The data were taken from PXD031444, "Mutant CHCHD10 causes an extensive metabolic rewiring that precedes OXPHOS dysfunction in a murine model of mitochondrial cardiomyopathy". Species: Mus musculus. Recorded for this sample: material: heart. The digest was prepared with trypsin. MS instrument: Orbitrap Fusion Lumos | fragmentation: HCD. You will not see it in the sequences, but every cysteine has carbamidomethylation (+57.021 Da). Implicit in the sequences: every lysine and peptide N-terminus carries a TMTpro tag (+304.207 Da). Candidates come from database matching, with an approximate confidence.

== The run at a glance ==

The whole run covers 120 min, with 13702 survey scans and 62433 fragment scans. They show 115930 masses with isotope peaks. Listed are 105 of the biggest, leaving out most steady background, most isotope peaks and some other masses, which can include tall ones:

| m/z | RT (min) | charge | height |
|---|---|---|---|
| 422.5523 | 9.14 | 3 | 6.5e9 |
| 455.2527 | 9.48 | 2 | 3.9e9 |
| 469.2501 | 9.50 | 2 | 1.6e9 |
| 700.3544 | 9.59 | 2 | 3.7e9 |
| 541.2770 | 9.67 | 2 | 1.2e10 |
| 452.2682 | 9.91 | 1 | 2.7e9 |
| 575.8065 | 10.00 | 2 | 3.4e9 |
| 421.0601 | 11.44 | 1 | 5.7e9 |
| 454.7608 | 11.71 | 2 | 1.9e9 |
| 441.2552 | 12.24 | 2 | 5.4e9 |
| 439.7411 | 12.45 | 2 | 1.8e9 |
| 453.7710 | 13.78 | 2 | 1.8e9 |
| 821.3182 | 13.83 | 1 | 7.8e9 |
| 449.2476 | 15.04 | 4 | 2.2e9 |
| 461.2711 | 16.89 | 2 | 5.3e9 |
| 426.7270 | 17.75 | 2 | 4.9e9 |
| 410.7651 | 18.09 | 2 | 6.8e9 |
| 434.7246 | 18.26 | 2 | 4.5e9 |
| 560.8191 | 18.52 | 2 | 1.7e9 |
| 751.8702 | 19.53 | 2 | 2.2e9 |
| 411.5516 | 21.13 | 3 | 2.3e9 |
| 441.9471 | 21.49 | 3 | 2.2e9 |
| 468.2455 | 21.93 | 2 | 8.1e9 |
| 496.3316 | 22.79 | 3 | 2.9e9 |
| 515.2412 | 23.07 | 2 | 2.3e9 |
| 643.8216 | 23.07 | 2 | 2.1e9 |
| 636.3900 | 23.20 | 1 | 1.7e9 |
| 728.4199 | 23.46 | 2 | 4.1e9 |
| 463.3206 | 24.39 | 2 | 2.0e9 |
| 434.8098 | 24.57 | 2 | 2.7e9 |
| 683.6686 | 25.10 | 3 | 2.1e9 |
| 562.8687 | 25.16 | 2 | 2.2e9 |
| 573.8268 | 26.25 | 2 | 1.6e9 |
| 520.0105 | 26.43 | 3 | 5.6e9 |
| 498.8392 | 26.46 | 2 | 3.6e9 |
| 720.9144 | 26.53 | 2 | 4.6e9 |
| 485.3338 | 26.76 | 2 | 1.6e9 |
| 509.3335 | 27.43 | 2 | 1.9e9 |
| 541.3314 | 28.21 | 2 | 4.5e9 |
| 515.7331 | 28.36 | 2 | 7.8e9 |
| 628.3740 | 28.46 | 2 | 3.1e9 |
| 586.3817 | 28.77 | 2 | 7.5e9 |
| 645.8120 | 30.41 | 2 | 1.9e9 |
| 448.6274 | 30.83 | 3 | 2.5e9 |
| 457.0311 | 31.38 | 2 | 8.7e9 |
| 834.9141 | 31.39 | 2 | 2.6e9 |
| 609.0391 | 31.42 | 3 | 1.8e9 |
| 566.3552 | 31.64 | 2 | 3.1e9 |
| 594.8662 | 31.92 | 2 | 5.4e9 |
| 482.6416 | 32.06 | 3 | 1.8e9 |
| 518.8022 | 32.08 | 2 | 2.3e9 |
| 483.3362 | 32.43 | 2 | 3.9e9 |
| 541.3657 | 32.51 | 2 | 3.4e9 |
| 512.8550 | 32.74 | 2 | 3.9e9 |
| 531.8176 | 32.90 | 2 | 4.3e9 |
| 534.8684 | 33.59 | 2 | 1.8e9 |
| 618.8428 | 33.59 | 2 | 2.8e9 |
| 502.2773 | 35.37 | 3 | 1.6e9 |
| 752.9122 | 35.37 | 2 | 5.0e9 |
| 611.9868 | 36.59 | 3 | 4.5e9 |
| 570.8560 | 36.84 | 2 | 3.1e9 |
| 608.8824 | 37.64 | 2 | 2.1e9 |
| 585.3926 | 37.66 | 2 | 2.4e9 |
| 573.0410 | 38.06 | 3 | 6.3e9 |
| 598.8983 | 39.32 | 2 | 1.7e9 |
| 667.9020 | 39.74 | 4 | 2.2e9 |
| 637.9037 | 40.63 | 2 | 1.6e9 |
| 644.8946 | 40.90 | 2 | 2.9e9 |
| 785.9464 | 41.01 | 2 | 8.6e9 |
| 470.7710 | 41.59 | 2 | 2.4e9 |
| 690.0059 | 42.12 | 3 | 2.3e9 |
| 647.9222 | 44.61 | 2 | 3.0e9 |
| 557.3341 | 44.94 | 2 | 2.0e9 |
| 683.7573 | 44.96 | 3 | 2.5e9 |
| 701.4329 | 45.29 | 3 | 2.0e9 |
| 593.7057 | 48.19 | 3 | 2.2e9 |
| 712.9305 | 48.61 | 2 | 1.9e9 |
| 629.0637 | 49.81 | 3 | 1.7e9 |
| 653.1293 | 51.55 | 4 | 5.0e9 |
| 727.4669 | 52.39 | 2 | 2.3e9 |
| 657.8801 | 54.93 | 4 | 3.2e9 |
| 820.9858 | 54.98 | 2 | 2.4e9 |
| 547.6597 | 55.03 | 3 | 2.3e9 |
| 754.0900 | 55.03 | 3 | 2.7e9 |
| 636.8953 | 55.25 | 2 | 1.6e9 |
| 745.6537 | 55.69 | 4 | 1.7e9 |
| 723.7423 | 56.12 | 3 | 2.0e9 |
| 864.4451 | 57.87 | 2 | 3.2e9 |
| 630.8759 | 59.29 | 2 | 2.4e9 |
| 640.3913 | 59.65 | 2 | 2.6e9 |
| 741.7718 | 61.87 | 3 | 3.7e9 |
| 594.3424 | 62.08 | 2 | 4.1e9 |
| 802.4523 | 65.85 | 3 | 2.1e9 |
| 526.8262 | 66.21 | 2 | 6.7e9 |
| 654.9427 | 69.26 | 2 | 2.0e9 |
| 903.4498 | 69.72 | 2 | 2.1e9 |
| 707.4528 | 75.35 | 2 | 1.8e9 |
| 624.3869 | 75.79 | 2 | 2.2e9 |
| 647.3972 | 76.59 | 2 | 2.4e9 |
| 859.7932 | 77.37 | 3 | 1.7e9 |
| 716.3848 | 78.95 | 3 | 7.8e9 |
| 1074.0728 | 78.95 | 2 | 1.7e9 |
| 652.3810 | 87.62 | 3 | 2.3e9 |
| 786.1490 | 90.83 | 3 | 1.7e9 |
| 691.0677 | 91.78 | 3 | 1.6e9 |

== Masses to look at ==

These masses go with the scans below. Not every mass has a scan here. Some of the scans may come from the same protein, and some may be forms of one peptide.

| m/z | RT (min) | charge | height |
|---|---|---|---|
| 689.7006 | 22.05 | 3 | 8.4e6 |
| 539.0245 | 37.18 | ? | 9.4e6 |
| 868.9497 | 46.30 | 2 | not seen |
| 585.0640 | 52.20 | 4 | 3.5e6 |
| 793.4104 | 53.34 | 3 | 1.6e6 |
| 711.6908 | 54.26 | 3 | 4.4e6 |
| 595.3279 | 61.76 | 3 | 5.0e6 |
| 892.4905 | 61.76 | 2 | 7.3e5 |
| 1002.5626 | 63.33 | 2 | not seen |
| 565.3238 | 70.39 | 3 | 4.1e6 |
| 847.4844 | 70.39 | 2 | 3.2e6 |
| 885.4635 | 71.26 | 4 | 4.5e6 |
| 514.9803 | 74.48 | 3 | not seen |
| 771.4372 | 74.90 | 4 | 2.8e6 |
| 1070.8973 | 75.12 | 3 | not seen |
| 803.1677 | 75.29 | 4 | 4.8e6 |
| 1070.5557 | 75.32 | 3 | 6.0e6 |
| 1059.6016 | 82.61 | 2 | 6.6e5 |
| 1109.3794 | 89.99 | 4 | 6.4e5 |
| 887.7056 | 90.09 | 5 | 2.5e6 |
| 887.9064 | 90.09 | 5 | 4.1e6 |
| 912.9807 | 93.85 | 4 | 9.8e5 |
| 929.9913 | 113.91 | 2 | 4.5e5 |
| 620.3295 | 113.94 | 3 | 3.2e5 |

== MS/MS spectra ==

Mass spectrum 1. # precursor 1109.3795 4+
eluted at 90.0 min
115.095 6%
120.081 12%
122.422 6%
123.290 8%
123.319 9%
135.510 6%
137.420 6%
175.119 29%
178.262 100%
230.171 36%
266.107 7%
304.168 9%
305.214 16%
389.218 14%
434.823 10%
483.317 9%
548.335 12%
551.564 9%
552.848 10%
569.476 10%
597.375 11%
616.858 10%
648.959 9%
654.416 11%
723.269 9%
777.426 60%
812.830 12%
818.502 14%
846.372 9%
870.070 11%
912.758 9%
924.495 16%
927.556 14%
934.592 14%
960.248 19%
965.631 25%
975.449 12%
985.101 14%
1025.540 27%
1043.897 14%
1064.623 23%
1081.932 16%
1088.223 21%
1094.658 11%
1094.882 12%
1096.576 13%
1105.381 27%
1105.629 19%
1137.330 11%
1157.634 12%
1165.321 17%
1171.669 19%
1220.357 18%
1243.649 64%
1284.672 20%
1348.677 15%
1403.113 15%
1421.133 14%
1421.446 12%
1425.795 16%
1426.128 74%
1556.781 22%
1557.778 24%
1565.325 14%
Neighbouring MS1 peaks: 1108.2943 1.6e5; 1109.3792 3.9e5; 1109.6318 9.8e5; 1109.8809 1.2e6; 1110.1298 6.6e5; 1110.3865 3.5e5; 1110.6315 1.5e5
Fragment ions: 175.119 [y_1] | 777.426 [y_7] | 389.218 [y_7++] | 924.495 [y_8] | 1025.540 [y_9] | 1096.576 [y_10] | 1243.649 [y_11] | 1556.781 [y_14] | 1348.677 [y_25++] | 965.631 [b_3] | 483.317 [b_3++] | 1094.658 [b_4] | 597.375 [b_5++] | 870.070 [b_7++] | 934.592 [b_8++] | 985.101 [b_9++] | 818.502 [b_13+++] | 960.248 [b_18+++] | 1064.623 [b_21+++] | 1137.330 [b_23+++] | 120.081 [immonium F] | 305.214 [whole tag] | 1557.778 [y_14 M+1]
Suggested sequence: LKDEVLKETVTQRPGATVPTDFATFPSSAFLR
Confidence: probable
Could also be: nothing close
Protein: Dynactin subunit 1 (Dctn1, O08788)

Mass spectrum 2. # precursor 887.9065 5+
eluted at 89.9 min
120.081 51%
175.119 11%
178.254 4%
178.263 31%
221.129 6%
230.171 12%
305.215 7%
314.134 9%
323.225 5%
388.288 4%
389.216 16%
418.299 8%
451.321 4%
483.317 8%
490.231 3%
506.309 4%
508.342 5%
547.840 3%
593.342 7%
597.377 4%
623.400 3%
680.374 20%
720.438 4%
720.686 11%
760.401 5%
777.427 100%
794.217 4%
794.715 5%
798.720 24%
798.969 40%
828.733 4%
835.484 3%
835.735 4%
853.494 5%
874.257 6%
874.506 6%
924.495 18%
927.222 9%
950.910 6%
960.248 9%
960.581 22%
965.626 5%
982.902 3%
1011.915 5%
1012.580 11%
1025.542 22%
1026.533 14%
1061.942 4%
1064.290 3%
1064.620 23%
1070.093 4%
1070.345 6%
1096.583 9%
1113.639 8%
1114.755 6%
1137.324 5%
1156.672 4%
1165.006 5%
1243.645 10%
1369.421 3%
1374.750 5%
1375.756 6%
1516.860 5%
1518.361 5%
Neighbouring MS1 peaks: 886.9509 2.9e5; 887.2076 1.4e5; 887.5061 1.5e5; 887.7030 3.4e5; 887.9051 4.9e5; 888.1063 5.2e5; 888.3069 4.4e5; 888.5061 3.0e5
Fragment ions: 175.119 [y_1] | 506.309 [y_4] | 593.342 [y_5] | 680.374 [y_6] | 777.427 [y_7] | 389.216 [y_7++] | 924.495 [y_8] | 1025.542 [y_9] | 1096.583 [y_10] | 1243.645 [y_11] | 418.299 [b_1] | 965.626 [b_3] | 483.317 [b_3++] | 547.840 [b_4++] | 597.377 [b_5++] | 623.400 [b_8+++] | 927.222 [b_17+++] | 960.248 [b_18+++] | 1064.620 [b_21+++] | 1113.639 [b_22+++] | 1137.324 [b_23+++] | 760.401 [y_7-NH3] | 314.134 [PTD internal] | 490.231 [PSSAF internal] | 120.081 [immonium F] | 305.215 [whole tag] | 960.581 [b_18+++ M+1]
Suggested sequence: LKDEVLKETVTQRPGATVPTDFATFPSSAFLR as its M+1 isotope
Confidence: confident
Could also be: nothing close
Protein: Dynactin subunit 1 (Dctn1, O08788)

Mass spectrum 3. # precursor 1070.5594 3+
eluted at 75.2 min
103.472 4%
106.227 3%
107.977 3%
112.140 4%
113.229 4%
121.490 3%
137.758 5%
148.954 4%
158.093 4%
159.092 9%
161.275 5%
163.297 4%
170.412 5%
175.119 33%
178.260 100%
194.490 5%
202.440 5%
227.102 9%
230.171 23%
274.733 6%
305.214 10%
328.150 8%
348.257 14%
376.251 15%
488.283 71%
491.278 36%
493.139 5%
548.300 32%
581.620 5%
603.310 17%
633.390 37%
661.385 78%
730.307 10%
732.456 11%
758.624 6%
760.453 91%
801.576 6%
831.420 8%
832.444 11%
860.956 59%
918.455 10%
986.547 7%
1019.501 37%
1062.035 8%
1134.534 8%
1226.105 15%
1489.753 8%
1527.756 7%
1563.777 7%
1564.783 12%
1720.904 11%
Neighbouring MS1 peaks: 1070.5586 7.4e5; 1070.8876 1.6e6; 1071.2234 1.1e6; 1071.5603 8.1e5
Fragment ions: 175.119 [y_1] | 488.283 [y_4] | 603.310 [y_5] | 831.420 [y_7] | 918.455 [y_8] | 1019.501 [y_9] | 1134.534 [y_10] | 832.444 [y_12++] | 1720.904 [y_13] | 860.956 [y_13++] | 1062.035 [y_16++] | 376.251 [b_1] | 491.278 [b_2] | 548.300 [b_3] | 661.385 [b_4] | 760.453 [b_5] | 986.547 [b_7] | 1489.753 [b_11] | 158.093 [y_1-NH3] | 348.257 [a_1] | 633.390 [a_4] | 732.456 [a_5] | 227.102 [PE internal] | 328.150 [PET internal] | 730.307 [PETWTD internal] | 159.092 [immonium W] | 305.214 [whole tag]
Suggested sequence: ADGIVPETWTDGPKDTSVEDALER
Confidence: confident
Could also be: nothing close
Protein: Large ribosomal subunit protein uL24m (Mrpl24, Q9CQ06)

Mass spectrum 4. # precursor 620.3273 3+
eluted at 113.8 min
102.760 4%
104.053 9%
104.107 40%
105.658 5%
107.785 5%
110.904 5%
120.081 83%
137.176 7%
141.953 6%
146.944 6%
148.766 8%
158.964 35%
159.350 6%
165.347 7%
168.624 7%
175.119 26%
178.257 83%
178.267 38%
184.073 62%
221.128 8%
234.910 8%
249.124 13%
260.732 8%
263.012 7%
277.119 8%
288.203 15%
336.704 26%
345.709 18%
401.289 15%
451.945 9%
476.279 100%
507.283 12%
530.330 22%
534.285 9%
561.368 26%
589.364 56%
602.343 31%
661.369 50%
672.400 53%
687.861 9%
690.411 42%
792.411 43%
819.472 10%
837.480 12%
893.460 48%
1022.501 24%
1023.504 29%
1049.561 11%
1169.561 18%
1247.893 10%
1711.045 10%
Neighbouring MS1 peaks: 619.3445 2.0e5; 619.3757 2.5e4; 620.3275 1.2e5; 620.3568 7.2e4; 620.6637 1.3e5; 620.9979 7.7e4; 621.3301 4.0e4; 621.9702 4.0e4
Fragment ions: 175.119 [y_1] | 288.203 [y_2] | 401.289 [y_3] | 530.330 [y_4] | 661.369 [y_5] | 792.411 [y_6] | 893.460 [y_7] | 1022.501 [y_8] | 1169.561 [y_9] | 476.279 [b_2] | 589.364 [b_3] | 690.411 [b_4] | 837.480 [b_5] | 672.400 [b_4-H2O] | 819.472 [b_5-H2O] | 1049.561 [b_7-H2O] | 561.368 [a_3] | 221.128 [TF-CO internal] | 249.124 [TF internal] | 277.119 [FE internal] | 104.053 [immonium M] | 120.081 [immonium F] | 1023.504 [y_8 M+1]
Suggested sequence: GNITFETMMEILR
Confidence: probable
Could also be: nothing close
Protein: Secernin-3 (Scrn3, Q3TMH2)

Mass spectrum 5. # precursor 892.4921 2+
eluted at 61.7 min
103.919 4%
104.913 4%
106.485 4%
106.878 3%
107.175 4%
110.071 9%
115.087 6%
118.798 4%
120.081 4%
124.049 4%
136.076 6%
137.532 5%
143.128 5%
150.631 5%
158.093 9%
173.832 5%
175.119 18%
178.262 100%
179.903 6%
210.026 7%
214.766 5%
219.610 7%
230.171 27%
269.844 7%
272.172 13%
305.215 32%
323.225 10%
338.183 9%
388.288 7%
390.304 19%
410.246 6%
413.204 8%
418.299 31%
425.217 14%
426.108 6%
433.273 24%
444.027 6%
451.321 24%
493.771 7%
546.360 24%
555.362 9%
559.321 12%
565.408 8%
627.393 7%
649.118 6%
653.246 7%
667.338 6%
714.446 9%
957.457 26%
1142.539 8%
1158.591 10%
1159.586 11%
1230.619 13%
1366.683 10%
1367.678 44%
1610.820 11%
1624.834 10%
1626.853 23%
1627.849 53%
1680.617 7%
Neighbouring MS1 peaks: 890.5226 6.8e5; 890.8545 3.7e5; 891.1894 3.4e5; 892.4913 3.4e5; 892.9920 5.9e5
Fragment ions: 175.119 [y_1] | 338.183 [y_2] | 425.217 [y_3] | 667.338 [y_5] | 1158.591 [y_9] | 1366.683 [y_11] | 418.299 [b_1] | 555.362 [b_2] | 559.321 [b_7++] | 158.093 [y_1-NH3] | 493.771 [b_6-H2O++] | 390.304 [a_1] | 110.071 [immonium H] | 136.076 [immonium Y] | 305.215 [whole tag] | 1159.586 [y_9 M+1]
Suggested sequence: IHAYSQLLESYR
Confidence: confident
Could also be: nothing close
Protein: 26S proteasome non-ATPase regulatory subunit 6 (Psmd6, Q99JI4)

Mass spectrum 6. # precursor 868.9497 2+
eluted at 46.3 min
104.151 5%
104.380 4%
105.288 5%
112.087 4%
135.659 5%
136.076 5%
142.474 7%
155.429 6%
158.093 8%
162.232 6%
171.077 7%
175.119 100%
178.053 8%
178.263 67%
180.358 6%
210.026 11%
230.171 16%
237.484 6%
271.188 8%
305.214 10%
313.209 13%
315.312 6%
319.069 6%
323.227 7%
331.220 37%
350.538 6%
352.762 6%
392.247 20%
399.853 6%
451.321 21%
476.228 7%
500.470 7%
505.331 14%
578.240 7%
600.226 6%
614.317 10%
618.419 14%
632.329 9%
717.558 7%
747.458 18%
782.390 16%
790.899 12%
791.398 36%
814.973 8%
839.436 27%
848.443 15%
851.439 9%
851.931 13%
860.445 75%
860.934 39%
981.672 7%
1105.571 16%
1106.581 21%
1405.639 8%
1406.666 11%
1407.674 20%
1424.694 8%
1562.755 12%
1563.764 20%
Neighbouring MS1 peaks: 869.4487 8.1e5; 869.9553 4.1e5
Fragment ions: 175.119 [y_1] | 331.220 [y_2] | 632.329 [y_4] | 392.247 [b_1] | 505.331 [b_2] | 618.419 [b_3] | 747.458 [b_4] | 1105.571 [b_8] | 1406.666 [b_10] | 158.093 [y_1-NH3] | 313.209 [y_2-H2O] | 614.317 [y_4-H2O] | 112.087 [immonium R-NH3] | 305.214 [whole tag] | 1106.581 [b_8 M+1]
Suggested sequence: SLIEEGGDWDRR
Confidence: confident
Could also be: nothing close
Protein: 26S proteasome non-ATPase regulatory subunit 6 (Psmd6, Q99JI4)

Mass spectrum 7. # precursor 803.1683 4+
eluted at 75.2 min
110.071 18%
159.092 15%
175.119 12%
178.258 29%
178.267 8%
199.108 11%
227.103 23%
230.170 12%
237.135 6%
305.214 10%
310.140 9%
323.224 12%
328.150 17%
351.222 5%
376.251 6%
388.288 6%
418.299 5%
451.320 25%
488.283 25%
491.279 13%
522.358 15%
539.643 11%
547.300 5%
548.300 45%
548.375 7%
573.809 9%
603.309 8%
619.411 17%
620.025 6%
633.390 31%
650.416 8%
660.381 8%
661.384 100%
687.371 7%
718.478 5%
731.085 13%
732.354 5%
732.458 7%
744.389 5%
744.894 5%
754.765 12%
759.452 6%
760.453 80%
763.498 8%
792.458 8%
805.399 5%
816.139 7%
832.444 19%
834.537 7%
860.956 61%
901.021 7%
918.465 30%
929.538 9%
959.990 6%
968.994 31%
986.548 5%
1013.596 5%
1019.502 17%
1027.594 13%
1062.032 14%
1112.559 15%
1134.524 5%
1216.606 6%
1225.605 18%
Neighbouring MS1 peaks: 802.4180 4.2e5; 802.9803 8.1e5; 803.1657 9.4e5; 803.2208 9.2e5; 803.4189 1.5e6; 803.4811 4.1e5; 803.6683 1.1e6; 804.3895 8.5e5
Same neutral mass as scan 3, at another charge and at about the same time. The peaks in common include scan 3's y_1, y_4, y_5, y_9, y_10, y_12++, y_13++ and y_16++.
Fragment ions: 175.119 [y_1] | 488.283 [y_4] | 603.309 [y_5] | 732.354 [y_6] | 1019.502 [y_9] | 1134.524 [y_10] | 832.444 [y_12++] | 860.956 [y_13++] | 968.994 [y_15++] | 1062.032 [y_16++] | 1112.559 [y_17++] | 1225.605 [y_19++] | 376.251 [b_1] | 491.279 [b_2] | 548.300 [b_3] | 661.384 [b_4] | 760.453 [b_5] | 986.548 [b_7] | 959.990 [y_15-H2O++] | 1216.606 [y_19-H2O++] | 633.390 [a_4] | 732.458 [a_5] | 199.108 [PE-CO internal] | 227.103 [PE internal] | 310.140 [PET-H2O internal] | 328.150 [PET internal] | 159.092 [immonium W] | 305.214 [whole tag]
Suggested sequence: ADGIVPETWTDGPKDTSVEDALER
Confidence: confident
Could also be: nothing close
Protein: Large ribosomal subunit protein uL24m (Mrpl24, Q9CQ06)

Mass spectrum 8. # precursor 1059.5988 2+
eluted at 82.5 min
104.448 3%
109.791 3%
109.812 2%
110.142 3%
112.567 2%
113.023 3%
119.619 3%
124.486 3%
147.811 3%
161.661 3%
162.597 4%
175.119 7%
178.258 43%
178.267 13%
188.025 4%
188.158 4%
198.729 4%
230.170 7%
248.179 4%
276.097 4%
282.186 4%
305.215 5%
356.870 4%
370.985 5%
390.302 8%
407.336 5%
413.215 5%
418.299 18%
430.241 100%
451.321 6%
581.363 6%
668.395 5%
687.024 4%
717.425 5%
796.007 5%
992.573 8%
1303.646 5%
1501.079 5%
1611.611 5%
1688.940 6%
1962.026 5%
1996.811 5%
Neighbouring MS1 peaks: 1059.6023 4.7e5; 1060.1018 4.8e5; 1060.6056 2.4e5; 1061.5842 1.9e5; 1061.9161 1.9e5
Fragment ions: 175.119 [y_1] | 430.241 [y_4] | 418.299 [b_1] | 581.363 [b_2] | 668.395 [b_3] | 992.573 [b_7] | 1688.940 [b_14] | 413.215 [y_4-NH3] | 390.302 [a_1] | 305.215 [whole tag]
Suggested sequence: LYSGPGIVGNVLVDPSAR
Confidence: probable
Could also be: nothing close
Protein: Mannose-1-phosphate guanylyltransferase catalytic subunit beta (Gmppb, Q8BTZ7)

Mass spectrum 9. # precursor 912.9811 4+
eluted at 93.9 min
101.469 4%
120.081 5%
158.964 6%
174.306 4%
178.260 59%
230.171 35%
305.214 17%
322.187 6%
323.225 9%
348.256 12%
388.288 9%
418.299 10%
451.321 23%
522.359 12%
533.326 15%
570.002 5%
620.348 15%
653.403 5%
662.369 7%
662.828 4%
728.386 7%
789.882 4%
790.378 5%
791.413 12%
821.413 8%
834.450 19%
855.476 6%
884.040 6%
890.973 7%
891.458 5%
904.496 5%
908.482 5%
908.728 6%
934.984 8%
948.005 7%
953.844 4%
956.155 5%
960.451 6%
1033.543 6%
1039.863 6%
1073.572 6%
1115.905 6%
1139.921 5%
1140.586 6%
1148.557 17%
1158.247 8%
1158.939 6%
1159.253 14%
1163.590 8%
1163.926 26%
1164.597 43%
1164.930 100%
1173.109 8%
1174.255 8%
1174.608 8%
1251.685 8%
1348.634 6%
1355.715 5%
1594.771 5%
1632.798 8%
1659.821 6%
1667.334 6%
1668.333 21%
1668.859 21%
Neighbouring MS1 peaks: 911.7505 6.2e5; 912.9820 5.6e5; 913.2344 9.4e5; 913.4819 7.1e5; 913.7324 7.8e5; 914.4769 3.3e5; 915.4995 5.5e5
Fragment ions: 451.321 [y_1] | 522.359 [y_2] | 653.403 [y_3] | 855.476 [y_5] | 620.348 [y_8++] | 728.386 [y_10++] | 821.413 [y_12++] | 934.984 [y_14++] | 834.450 [y_17+++] | 418.299 [b_1] | 533.326 [b_2] | 662.369 [b_3] | 791.413 [b_4] | 904.496 [b_5] | 1033.543 [b_6] | 1148.557 [b_7] | 1348.634 [b_9] | 890.973 [b_10++] | 948.005 [b_11++] | 908.482 [precursor-H2O++++] | 908.728 [precursor-NH3++++] | 305.214 [whole tag]
Suggested sequence: LDEELEDAEKNLGESEIRDAMMAK
Confidence: confident
Could also be: nothing close
Protein: 26S proteasome non-ATPase regulatory subunit 6 (Psmd6, Q99JI4)

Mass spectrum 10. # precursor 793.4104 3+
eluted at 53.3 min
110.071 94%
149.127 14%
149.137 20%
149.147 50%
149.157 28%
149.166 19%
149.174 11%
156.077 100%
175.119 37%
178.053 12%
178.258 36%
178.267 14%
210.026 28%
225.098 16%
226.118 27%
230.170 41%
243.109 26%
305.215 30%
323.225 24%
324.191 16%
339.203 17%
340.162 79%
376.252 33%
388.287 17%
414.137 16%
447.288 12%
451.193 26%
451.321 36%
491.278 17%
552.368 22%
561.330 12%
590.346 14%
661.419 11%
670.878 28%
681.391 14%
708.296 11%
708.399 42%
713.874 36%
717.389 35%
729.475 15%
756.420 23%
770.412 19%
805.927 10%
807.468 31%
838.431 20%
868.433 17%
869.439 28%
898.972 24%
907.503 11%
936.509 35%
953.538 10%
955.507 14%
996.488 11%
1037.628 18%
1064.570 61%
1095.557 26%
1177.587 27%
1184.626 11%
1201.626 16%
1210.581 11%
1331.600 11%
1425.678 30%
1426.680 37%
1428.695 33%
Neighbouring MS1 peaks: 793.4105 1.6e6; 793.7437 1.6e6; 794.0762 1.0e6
Fragment ions: 156.077 [y_1] | 243.109 [y_2] | 340.162 [y_3] | 1177.587 [y_11] | 376.252 [b_1] | 447.288 [b_2] | 561.330 [b_4] | 708.399 [b_5] | 807.468 [b_6] | 936.509 [b_7] | 1064.570 [b_8] | 1201.626 [b_9] | 713.874 [b_11++] | 770.412 [b_12++] | 805.927 [b_13++] | 898.972 [b_15++] | 955.507 [b_16++] | 225.098 [y_2-H2O] | 451.193 [y_4-H2O] | 1425.678 [y_13-NH3] | 226.118 [PQ internal] | 339.203 [PQL internal] | 110.071 [immonium H] | 305.215 [whole tag] | 1426.680 [y_13-NH3 M+1]
Suggested sequence: AAGGFVEQHPQLAEGLEPSH
Confidence: confident
Could also be: nothing close
Protein: Multimerin-2 (Mmrn2, A6H6E2)

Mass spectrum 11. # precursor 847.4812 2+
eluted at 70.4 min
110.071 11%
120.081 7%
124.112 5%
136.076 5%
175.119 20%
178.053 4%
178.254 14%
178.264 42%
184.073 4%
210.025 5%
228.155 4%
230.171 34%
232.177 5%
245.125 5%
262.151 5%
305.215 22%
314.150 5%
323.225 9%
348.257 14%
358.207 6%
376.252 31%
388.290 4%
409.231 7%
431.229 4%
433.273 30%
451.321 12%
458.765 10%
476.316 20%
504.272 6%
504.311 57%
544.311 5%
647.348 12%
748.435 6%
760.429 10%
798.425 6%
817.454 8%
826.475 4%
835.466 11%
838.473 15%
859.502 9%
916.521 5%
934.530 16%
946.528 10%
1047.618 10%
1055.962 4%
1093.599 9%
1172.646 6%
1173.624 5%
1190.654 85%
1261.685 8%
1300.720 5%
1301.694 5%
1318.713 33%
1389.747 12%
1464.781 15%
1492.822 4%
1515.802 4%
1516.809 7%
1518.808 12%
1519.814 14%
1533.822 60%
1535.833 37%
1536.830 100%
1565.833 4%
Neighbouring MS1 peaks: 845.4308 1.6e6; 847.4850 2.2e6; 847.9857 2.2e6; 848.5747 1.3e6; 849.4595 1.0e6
Fragment ions: 175.119 [y_1] | 262.151 [y_2] | 647.348 [y_6] | 760.429 [y_7] | 859.502 [y_8] | 946.528 [y_9] | 1093.599 [y_10] | 1190.654 [y_11] | 1261.685 [y_12] | 1318.713 [y_13] | 376.252 [b_1] | 433.273 [b_2] | 504.311 [b_3] | 748.435 [b_5] | 835.466 [b_6] | 934.530 [b_7] | 1047.618 [b_8] | 245.125 [y_2-NH3] | 358.207 [y_3-NH3] | 1172.646 [y_11-H2O] | 1173.624 [y_11-NH3] | 817.454 [b_6-H2O] | 916.521 [b_7-H2O] | 348.257 [a_1] | 476.316 [a_3] | 838.473 [precursor-H2O++] | 431.229 [PFSV internal] | 544.311 [PFSVI internal] | 120.081 [immonium F] | 305.215 [whole tag]
Suggested sequence: AGAPFSVIGNTISR
Confidence: confident
Could also be: nothing close
Protein: Methionine aminopeptidase 1D, mitochondrial (Metap1d, Q9CPW9)

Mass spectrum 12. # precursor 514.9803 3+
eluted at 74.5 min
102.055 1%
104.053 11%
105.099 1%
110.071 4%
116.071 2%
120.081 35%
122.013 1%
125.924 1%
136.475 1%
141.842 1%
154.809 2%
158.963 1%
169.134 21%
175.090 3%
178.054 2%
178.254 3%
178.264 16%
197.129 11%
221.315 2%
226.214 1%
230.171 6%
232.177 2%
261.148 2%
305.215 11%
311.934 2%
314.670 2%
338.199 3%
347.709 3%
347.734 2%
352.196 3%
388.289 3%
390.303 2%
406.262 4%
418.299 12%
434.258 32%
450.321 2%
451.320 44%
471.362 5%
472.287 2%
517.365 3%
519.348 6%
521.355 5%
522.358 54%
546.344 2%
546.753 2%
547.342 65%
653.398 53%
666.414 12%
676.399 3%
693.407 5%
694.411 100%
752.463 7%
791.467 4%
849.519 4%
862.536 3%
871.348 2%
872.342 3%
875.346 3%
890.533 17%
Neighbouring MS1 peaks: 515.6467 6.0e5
Fragment ions: 451.320 [y_1] | 522.358 [y_2] | 653.398 [y_3] | 752.463 [y_4] | 849.519 [y_5] | 434.258 [b_1] | 547.342 [b_2] | 694.411 [b_3] | 791.467 [b_4] | 890.533 [b_5] | 676.399 [b_3-H2O] | 406.262 [a_1] | 519.348 [a_2] | 666.414 [a_3] | 862.536 [a_5] | 169.134 [PV-CO internal] | 197.129 [PV internal] | 102.055 [immonium E] | 104.053 [immonium M] | 120.081 [immonium F] | 305.215 [whole tag]
Suggested sequence: EIFPVMAK
Confidence: confident
Could also be: nothing close
Protein: Mannose-1-phosphate guanylyltransferase catalytic subunit beta (Gmppb, Q8BTZ7)

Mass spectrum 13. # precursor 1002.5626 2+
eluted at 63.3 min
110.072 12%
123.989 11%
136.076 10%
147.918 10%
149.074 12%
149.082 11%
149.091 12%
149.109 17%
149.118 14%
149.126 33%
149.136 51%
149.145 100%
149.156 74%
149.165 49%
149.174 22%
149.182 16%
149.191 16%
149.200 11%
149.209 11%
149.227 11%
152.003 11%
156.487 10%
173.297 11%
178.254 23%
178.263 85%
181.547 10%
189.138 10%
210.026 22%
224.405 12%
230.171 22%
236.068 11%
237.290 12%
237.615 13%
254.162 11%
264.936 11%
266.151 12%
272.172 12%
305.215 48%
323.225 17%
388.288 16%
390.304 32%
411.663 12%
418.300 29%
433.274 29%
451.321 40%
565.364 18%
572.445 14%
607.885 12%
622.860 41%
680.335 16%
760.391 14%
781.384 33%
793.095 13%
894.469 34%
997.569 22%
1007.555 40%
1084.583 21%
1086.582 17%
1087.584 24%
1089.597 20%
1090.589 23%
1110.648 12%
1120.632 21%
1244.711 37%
Fragment ions: 451.321 [y_1] | 565.364 [y_2] | 997.569 [y_6] | 1110.648 [y_7] | 433.274 [b_1] | 680.335 [b_3] | 781.384 [b_4] | 894.469 [b_5] | 1007.555 [b_6] | 1120.632 [b_7] | 305.215 [whole tag]
Suggested sequence: QSCTILISTMNK
Confidence: confident
Could also be: nothing close
Protein: Dynactin subunit 1 (Dctn1, O08788)

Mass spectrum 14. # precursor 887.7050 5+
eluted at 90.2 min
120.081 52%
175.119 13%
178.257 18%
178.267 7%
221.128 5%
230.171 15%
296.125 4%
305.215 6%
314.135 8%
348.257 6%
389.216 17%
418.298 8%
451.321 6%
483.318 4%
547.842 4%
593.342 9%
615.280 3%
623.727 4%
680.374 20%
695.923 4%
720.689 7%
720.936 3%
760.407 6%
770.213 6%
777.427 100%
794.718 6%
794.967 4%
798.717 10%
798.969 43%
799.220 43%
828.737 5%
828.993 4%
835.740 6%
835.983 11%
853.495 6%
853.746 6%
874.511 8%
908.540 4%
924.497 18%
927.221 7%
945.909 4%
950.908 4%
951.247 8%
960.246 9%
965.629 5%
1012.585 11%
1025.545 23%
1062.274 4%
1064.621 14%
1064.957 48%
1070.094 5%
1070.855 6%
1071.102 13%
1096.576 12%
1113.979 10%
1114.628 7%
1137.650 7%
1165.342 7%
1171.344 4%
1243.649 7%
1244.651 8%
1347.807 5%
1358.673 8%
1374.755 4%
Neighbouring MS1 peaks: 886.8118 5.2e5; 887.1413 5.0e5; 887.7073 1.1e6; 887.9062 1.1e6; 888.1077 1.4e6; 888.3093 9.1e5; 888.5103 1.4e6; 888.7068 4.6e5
The same neutral mass as scan 1, in a different charge state and at about the same time. The peaks in common include that scan's b_21+++, y_1, y_7, y_7++, y_8, y_9, y_10 and y_11.
Fragment ions: 175.119 [y_1] | 593.342 [y_5] | 680.374 [y_6] | 777.427 [y_7] | 389.216 [y_7++] | 924.497 [y_8] | 1025.545 [y_9] | 1096.576 [y_10] | 1243.649 [y_11] | 1358.673 [y_12] | 418.298 [b_1] | 965.629 [b_3] | 483.318 [b_3++] | 547.842 [b_4++] | 927.221 [b_17+++] | 960.246 [b_18+++] | 1064.621 [b_21+++] | 760.407 [y_7-NH3] | 296.125 [PTD-H2O internal] | 314.135 [PTD internal] | 120.081 [immonium F] | 305.215 [whole tag] | 1064.957 [b_21+++ M+1] | 1244.651 [y_11 M+1]
Suggested sequence: LKDEVLKETVTQRPGATVPTDFATFPSSAFLR
Confidence: probable
Could also be: nothing close
Protein: Dynactin subunit 1 (Dctn1, O08788)

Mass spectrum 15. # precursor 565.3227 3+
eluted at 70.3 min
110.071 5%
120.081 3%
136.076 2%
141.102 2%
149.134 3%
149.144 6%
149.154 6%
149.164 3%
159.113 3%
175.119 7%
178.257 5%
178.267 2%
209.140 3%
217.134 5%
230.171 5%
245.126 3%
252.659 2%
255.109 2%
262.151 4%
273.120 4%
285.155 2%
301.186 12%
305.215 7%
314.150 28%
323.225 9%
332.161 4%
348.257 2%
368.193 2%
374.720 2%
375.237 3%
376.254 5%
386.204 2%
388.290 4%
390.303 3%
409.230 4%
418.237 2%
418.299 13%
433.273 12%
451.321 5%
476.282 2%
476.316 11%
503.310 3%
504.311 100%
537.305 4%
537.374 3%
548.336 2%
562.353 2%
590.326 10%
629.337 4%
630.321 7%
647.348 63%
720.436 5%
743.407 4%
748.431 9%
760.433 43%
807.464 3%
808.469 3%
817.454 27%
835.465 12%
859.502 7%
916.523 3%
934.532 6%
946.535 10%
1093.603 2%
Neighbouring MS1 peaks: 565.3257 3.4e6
The same neutral mass as scan 11, in a different charge state and at about the same time. The peaks in common include scan 11's b_7, y_1, y_2, y_6, y_7, y_8, y_9 and y_10.
Fragment ions: 175.119 [y_1] | 262.151 [y_2] | 375.237 [y_3] | 476.282 [y_4] | 590.326 [y_5] | 647.348 [y_6] | 760.433 [y_7] | 859.502 [y_8] | 946.535 [y_9] | 1093.603 [y_10] | 376.254 [b_1] | 433.273 [b_2] | 504.311 [b_3] | 748.431 [b_5] | 835.465 [b_6] | 934.532 [b_7] | 245.126 [y_2-NH3] | 629.337 [y_6-H2O] | 630.321 [y_6-NH3] | 743.407 [y_7-NH3] | 817.454 [b_6-H2O] | 916.523 [b_7-H2O] | 348.257 [a_1] | 476.316 [a_3] | 720.436 [a_5] | 807.464 [a_6] | 255.109 [GNT-H2O internal] | 273.120 [GNT internal] | 285.155 [IGN internal] | 314.150 [PFS-H2O internal] | 332.161 [PFS internal] | 386.204 [IGNT internal] | 120.081 [immonium F] | 305.215 [whole tag] | 808.469 [a_6 M+1]
Suggested sequence: AGAPFSVIGNTISR
Confidence: confident
Could also be: nothing close
Protein: Methionine aminopeptidase 1D, mitochondrial (Metap1d, Q9CPW9)

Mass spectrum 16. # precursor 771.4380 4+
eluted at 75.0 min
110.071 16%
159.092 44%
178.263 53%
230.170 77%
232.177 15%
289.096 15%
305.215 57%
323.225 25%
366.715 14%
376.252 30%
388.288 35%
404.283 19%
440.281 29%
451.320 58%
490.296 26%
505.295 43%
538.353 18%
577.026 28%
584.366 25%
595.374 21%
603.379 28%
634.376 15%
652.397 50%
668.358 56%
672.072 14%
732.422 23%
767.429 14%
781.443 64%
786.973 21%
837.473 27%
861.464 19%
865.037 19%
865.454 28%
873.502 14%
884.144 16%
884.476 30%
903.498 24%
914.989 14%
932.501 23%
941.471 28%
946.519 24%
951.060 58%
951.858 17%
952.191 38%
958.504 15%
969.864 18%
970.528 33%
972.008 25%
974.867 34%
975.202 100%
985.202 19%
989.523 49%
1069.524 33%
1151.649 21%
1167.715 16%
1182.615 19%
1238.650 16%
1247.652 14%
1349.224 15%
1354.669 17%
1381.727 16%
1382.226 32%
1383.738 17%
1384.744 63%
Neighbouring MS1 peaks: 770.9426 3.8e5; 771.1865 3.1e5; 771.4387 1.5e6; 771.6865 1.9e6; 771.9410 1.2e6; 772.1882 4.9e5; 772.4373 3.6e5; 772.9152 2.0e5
Fragment ions: 451.320 [y_1] | 1167.715 [y_8] | 584.366 [y_8++] | 865.037 [y_10++] | 577.026 [y_10+++] | 951.060 [y_12++] | 634.376 [y_12+++] | 672.072 [y_13+++] | 1151.649 [y_15++] | 376.252 [b_1] | 505.295 [b_2] | 668.358 [b_3] | 781.443 [b_4] | 941.471 [b_5] | 1069.524 [b_6] | 1182.615 [b_7] | 1354.669 [b_9] | 958.504 [b_11++] | 1238.650 [b_17++] | 305.215 [whole tag]
Suggested sequence: AEYLCQIGDKEGALTAFRK
Confidence: confident
Could also be: nothing close
Protein: 26S proteasome non-ATPase regulatory subunit 6 (Psmd6, Q99JI4)

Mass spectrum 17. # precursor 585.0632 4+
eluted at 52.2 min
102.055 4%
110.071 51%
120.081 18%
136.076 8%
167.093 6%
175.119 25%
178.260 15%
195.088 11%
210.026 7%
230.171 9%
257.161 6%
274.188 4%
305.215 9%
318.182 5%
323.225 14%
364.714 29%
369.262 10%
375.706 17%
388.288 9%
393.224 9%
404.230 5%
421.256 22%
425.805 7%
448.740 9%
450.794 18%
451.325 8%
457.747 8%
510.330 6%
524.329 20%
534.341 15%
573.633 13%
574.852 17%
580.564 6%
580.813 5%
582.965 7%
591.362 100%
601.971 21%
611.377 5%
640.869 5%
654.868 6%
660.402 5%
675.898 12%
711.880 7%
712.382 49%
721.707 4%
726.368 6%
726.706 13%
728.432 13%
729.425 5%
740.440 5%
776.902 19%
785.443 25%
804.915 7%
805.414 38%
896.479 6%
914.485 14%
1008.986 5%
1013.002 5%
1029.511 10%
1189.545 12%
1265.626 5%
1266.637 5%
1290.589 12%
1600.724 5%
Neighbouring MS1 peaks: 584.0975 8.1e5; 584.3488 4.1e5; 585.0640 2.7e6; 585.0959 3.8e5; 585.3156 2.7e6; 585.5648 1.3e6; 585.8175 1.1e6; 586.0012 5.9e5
Fragment ions: 175.119 [y_1] | 274.188 [y_2] | 421.256 [y_3] | 534.341 [y_4] | 591.362 [y_5] | 364.714 [y_6++] | 785.443 [y_7] | 393.224 [y_7++] | 914.485 [y_8] | 457.747 [y_8++] | 1029.511 [y_9] | 1189.545 [y_10] | 1290.589 [y_11] | 1600.724 [y_13] | 369.262 [b_1++] | 450.794 [b_2++] | 524.329 [b_3++] | 574.852 [b_4++] | 654.868 [b_5++] | 712.382 [b_6++] | 776.902 [b_7++] | 805.414 [b_8++] | 582.965 [b_9+++] | 601.971 [b_10+++] | 721.707 [b_13+++] | 257.161 [y_2-NH3] | 404.230 [y_3-NH3] | 896.479 [y_8-H2O] | 448.740 [y_8-H2O++] | 580.564 [precursor-H2O++++] | 580.813 [precursor-NH3++++] | 167.093 [GH-CO internal] | 195.088 [GH internal] | 318.182 [GIF internal] | 102.055 [immonium E] | 110.071 [immonium H] | 120.081 [immonium F] | 136.076 [immonium Y] | 305.215 [whole tag]
Suggested sequence: KYFTCDEGHGIFVR
Confidence: confident
Could also be: nothing close
Protein: Dynactin subunit 1 (Dctn1, O08788)

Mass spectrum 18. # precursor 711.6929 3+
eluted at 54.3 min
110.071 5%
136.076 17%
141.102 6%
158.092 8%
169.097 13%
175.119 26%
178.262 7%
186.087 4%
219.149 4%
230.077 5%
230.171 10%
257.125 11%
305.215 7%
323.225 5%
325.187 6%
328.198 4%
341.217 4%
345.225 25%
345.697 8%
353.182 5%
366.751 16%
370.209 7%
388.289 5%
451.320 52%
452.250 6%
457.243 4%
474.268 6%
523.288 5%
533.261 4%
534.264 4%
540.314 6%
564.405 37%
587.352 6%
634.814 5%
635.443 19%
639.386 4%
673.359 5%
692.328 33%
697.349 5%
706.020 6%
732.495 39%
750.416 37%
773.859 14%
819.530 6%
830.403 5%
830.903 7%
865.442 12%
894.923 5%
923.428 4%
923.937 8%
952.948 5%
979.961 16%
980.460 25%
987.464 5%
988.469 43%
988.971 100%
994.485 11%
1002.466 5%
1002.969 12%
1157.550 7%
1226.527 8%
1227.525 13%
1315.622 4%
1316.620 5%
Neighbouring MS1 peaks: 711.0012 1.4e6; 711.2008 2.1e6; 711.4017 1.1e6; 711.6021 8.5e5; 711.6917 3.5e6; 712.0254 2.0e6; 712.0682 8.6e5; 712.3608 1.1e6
Fragment ions: 175.119 [y_1] | 345.225 [y_3] | 474.268 [y_4] | 587.352 [y_5] | 750.416 [y_6] | 865.442 [y_7] | 994.485 [y_8] | 1157.550 [y_9] | 1315.622 [y_11] | 345.697 [b_3++] | 634.814 [b_8++] | 692.328 [b_9++] | 773.859 [b_10++] | 830.403 [b_11++] | 894.923 [b_12++] | 923.428 [b_13++] | 158.092 [y_1-NH3] | 328.198 [y_3-NH3] | 457.243 [y_4-NH3] | 673.359 [b_3-NH3] | 706.020 [precursor-NH3+++] | 136.076 [immonium Y] | 305.215 [whole tag] | 830.903 [b_11++ M+1] | 923.937 [b_13++ M+1] | 1316.620 [y_11 M+1]
Suggested sequence: NRDQGTYEDYLEGLR
Confidence: confident
Could also be: nothing close
Protein: Myosin light chain 6B (Myl6b, Q8CI43)

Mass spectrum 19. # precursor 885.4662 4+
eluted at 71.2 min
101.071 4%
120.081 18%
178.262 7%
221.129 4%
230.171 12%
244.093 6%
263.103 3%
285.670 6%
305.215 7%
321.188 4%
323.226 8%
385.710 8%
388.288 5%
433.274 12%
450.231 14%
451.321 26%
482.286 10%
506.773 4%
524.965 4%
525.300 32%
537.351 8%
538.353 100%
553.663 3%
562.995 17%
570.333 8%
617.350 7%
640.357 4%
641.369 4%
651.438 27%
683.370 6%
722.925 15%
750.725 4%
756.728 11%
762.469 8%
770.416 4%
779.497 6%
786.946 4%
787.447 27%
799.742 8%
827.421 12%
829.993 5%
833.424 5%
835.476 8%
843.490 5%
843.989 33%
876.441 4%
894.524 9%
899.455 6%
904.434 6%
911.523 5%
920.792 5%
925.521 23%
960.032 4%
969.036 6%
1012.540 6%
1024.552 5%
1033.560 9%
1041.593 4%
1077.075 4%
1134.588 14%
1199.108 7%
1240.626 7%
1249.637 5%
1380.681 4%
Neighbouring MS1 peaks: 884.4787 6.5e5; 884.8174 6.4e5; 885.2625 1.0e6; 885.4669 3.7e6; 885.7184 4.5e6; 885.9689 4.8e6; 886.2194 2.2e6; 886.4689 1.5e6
Fragment ions: 451.321 [y_1] | 538.353 [y_2] | 651.438 [y_3] | 779.497 [y_4] | 894.524 [y_5] | 1041.593 [y_6] | 433.274 [b_1] | 570.333 [b_2] | 285.670 [b_2++] | 641.369 [b_3] | 321.188 [b_3++] | 770.416 [b_4] | 385.710 [b_4++] | 899.455 [b_5] | 450.231 [b_5++] | 1012.540 [b_6] | 506.773 [b_6++] | 722.925 [b_7++] | 482.286 [b_7+++] | 787.447 [b_8++] | 525.300 [b_8+++] | 843.989 [b_9++] | 562.995 [b_9+++] | 925.521 [b_10++] | 617.350 [b_10+++] | 969.036 [b_11++] | 1033.560 [b_12++] | 1077.075 [b_13++] | 1134.588 [b_14++] | 756.728 [b_14+++] | 1199.108 [b_15++] | 799.742 [b_15+++] | 1249.637 [b_16++] | 833.424 [b_16+++] | 1380.681 [b_18++] | 920.792 [b_18+++] | 762.469 [y_4-NH3] | 835.476 [b_9-NH3++] | 960.032 [b_11-H2O++] | 1240.626 [b_16-H2O++] | 244.093 [DQ internal] | 263.103 [FD internal] | 101.071 [immonium Q] | 120.081 [immonium F] | 305.215 [whole tag]
Suggested sequence: QHAEEIKELYSESDETFDQISK
Confidence: confident
Could also be: nothing close
Protein: Multimerin-2 (Mmrn2, A6H6E2)

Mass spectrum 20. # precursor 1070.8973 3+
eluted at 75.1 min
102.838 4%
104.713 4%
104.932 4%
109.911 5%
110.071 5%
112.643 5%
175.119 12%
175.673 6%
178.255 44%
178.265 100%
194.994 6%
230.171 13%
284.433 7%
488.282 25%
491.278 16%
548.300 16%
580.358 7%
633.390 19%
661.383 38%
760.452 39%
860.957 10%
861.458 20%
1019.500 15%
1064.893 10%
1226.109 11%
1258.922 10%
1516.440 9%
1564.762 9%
Fragment ions: 175.119 [y_1] | 488.282 [y_4] | 1019.500 [y_9] | 860.957 [y_13++] | 491.278 [b_2] | 548.300 [b_3] | 661.383 [b_4] | 760.452 [b_5] | 633.390 [a_4] | 861.458 [y_13++ M+1]
Suggested sequence: ADGIVPETWTDGPKDTSVEDALER as its M+1 isotope
Confidence: probable
Could also be: nothing close
Protein: Large ribosomal subunit protein uL24m (Mrpl24, Q9CQ06)

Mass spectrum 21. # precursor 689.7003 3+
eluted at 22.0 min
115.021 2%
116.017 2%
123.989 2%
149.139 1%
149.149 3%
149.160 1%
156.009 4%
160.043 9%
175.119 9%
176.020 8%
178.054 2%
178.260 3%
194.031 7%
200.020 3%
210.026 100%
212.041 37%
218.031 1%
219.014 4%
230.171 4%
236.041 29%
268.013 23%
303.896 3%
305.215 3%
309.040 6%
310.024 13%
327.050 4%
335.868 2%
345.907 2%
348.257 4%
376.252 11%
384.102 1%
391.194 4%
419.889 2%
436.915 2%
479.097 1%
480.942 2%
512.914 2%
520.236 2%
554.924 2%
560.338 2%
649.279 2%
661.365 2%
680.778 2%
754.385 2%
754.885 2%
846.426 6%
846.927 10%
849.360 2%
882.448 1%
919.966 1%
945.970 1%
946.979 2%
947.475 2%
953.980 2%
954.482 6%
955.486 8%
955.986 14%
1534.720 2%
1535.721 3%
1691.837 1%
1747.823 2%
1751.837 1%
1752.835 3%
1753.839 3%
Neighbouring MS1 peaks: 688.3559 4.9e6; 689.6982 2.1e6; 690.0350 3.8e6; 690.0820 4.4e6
Fragment ions: 175.119 [y_1] | 391.194 [y_3] | 520.236 [y_4] | 649.279 [y_5] | 849.360 [y_7] | 754.385 [y_10++] | 1691.837 [y_12] | 846.426 [y_12++] | 376.252 [b_1] | 560.338 [b_3] | 348.257 [a_1] | 305.215 [whole tag] | 754.885 [y_10++ M+1] | 846.927 [y_12++ M+1]
Suggested sequence: APSPEKAEEESER
Confidence: probable
Could also be: nothing close
Protein: Asparagine synthetase [glutamine-hydrolyzing] (Asns, Q61024)

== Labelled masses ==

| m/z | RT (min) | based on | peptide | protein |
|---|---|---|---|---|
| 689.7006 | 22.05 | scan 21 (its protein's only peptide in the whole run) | APSPEKAEEESER | Asns (rests on one peptide) |
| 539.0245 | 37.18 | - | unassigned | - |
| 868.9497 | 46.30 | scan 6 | SLIEEGGDWDRR | Psmd6 |
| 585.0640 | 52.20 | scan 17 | KYFTCDEGHGIFVR | Dctn1 |
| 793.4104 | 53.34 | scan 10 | AAGGFVEQHPQLAEGLEPSH | Mmrn2 |
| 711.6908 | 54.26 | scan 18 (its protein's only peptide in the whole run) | NRDQGTYEDYLEGLR | Myl6b (rests on one peptide) |
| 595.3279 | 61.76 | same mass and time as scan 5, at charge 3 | IHAYSQLLESYR | Psmd6 |
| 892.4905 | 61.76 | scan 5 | IHAYSQLLESYR | Psmd6 |
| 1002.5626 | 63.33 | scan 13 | QSCTILISTMNK | Dctn1 |
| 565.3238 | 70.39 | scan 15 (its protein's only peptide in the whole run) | AGAPFSVIGNTISR | Metap1d (rests on one peptide) |
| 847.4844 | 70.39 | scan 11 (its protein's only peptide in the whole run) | AGAPFSVIGNTISR | Metap1d (rests on one peptide) |
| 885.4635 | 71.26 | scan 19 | QHAEEIKELYSESDETFDQISK | Mmrn2 |
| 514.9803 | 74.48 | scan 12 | EIFPVMAK | Gmppb |
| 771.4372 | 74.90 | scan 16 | AEYLCQIGDKEGALTAFRK | Psmd6 |
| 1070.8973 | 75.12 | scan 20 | ADGIVPETWTDGPKDTSVEDALER as its M+1 isotope | Mrpl24 |
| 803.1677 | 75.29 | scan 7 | ADGIVPETWTDGPKDTSVEDALER | Mrpl24 |
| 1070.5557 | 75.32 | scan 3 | ADGIVPETWTDGPKDTSVEDALER | Mrpl24 |
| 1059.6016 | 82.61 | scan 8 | LYSGPGIVGNVLVDPSAR | Gmppb |
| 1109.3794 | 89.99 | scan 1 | LKDEVLKETVTQRPGATVPTDFATFPSSAFLR | Dctn1 |
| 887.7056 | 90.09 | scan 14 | LKDEVLKETVTQRPGATVPTDFATFPSSAFLR | Dctn1 |
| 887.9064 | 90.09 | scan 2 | LKDEVLKETVTQRPGATVPTDFATFPSSAFLR as its M+1 isotope | Dctn1 |
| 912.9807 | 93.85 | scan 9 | LDEELEDAEKNLGESEIRDAMMAK | Psmd6 |
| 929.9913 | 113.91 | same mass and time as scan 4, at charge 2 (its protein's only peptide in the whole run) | GNITFETMMEILR | Scrn3 (rests on one peptide) |
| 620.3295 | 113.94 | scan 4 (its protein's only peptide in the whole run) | GNITFETMMEILR | Scrn3 (rests on one peptide) |

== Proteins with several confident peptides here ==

- Scans 1, 2, 13, 14 and 17: 3 peptides of Dynactin subunit 1 (Dctn1, O08788). These scans cover residues 77-90, 891-902 and 1205-1236 of its 1281 residues.
- Scans 5, 6, 9 and 16: 4 peptides of 26S proteasome non-ATPase regulatory subunit 6 (Psmd6, Q99JI4). These scans cover residues 84-126, 166-177 and 301-312 of its 389 residues.
- Scans 8 and 12: 2 peptides of Mannose-1-phosphate guanylyltransferase catalytic subunit beta (Gmppb, Q8BTZ7). These scans cover residues 196-203 and 244-261 of its 360 residues.
- Scans 10 and 19: 2 peptides of Multimerin-2 (Mmrn2, A6H6E2). These scans cover residues 407-428 and 668-687 of its 943 residues.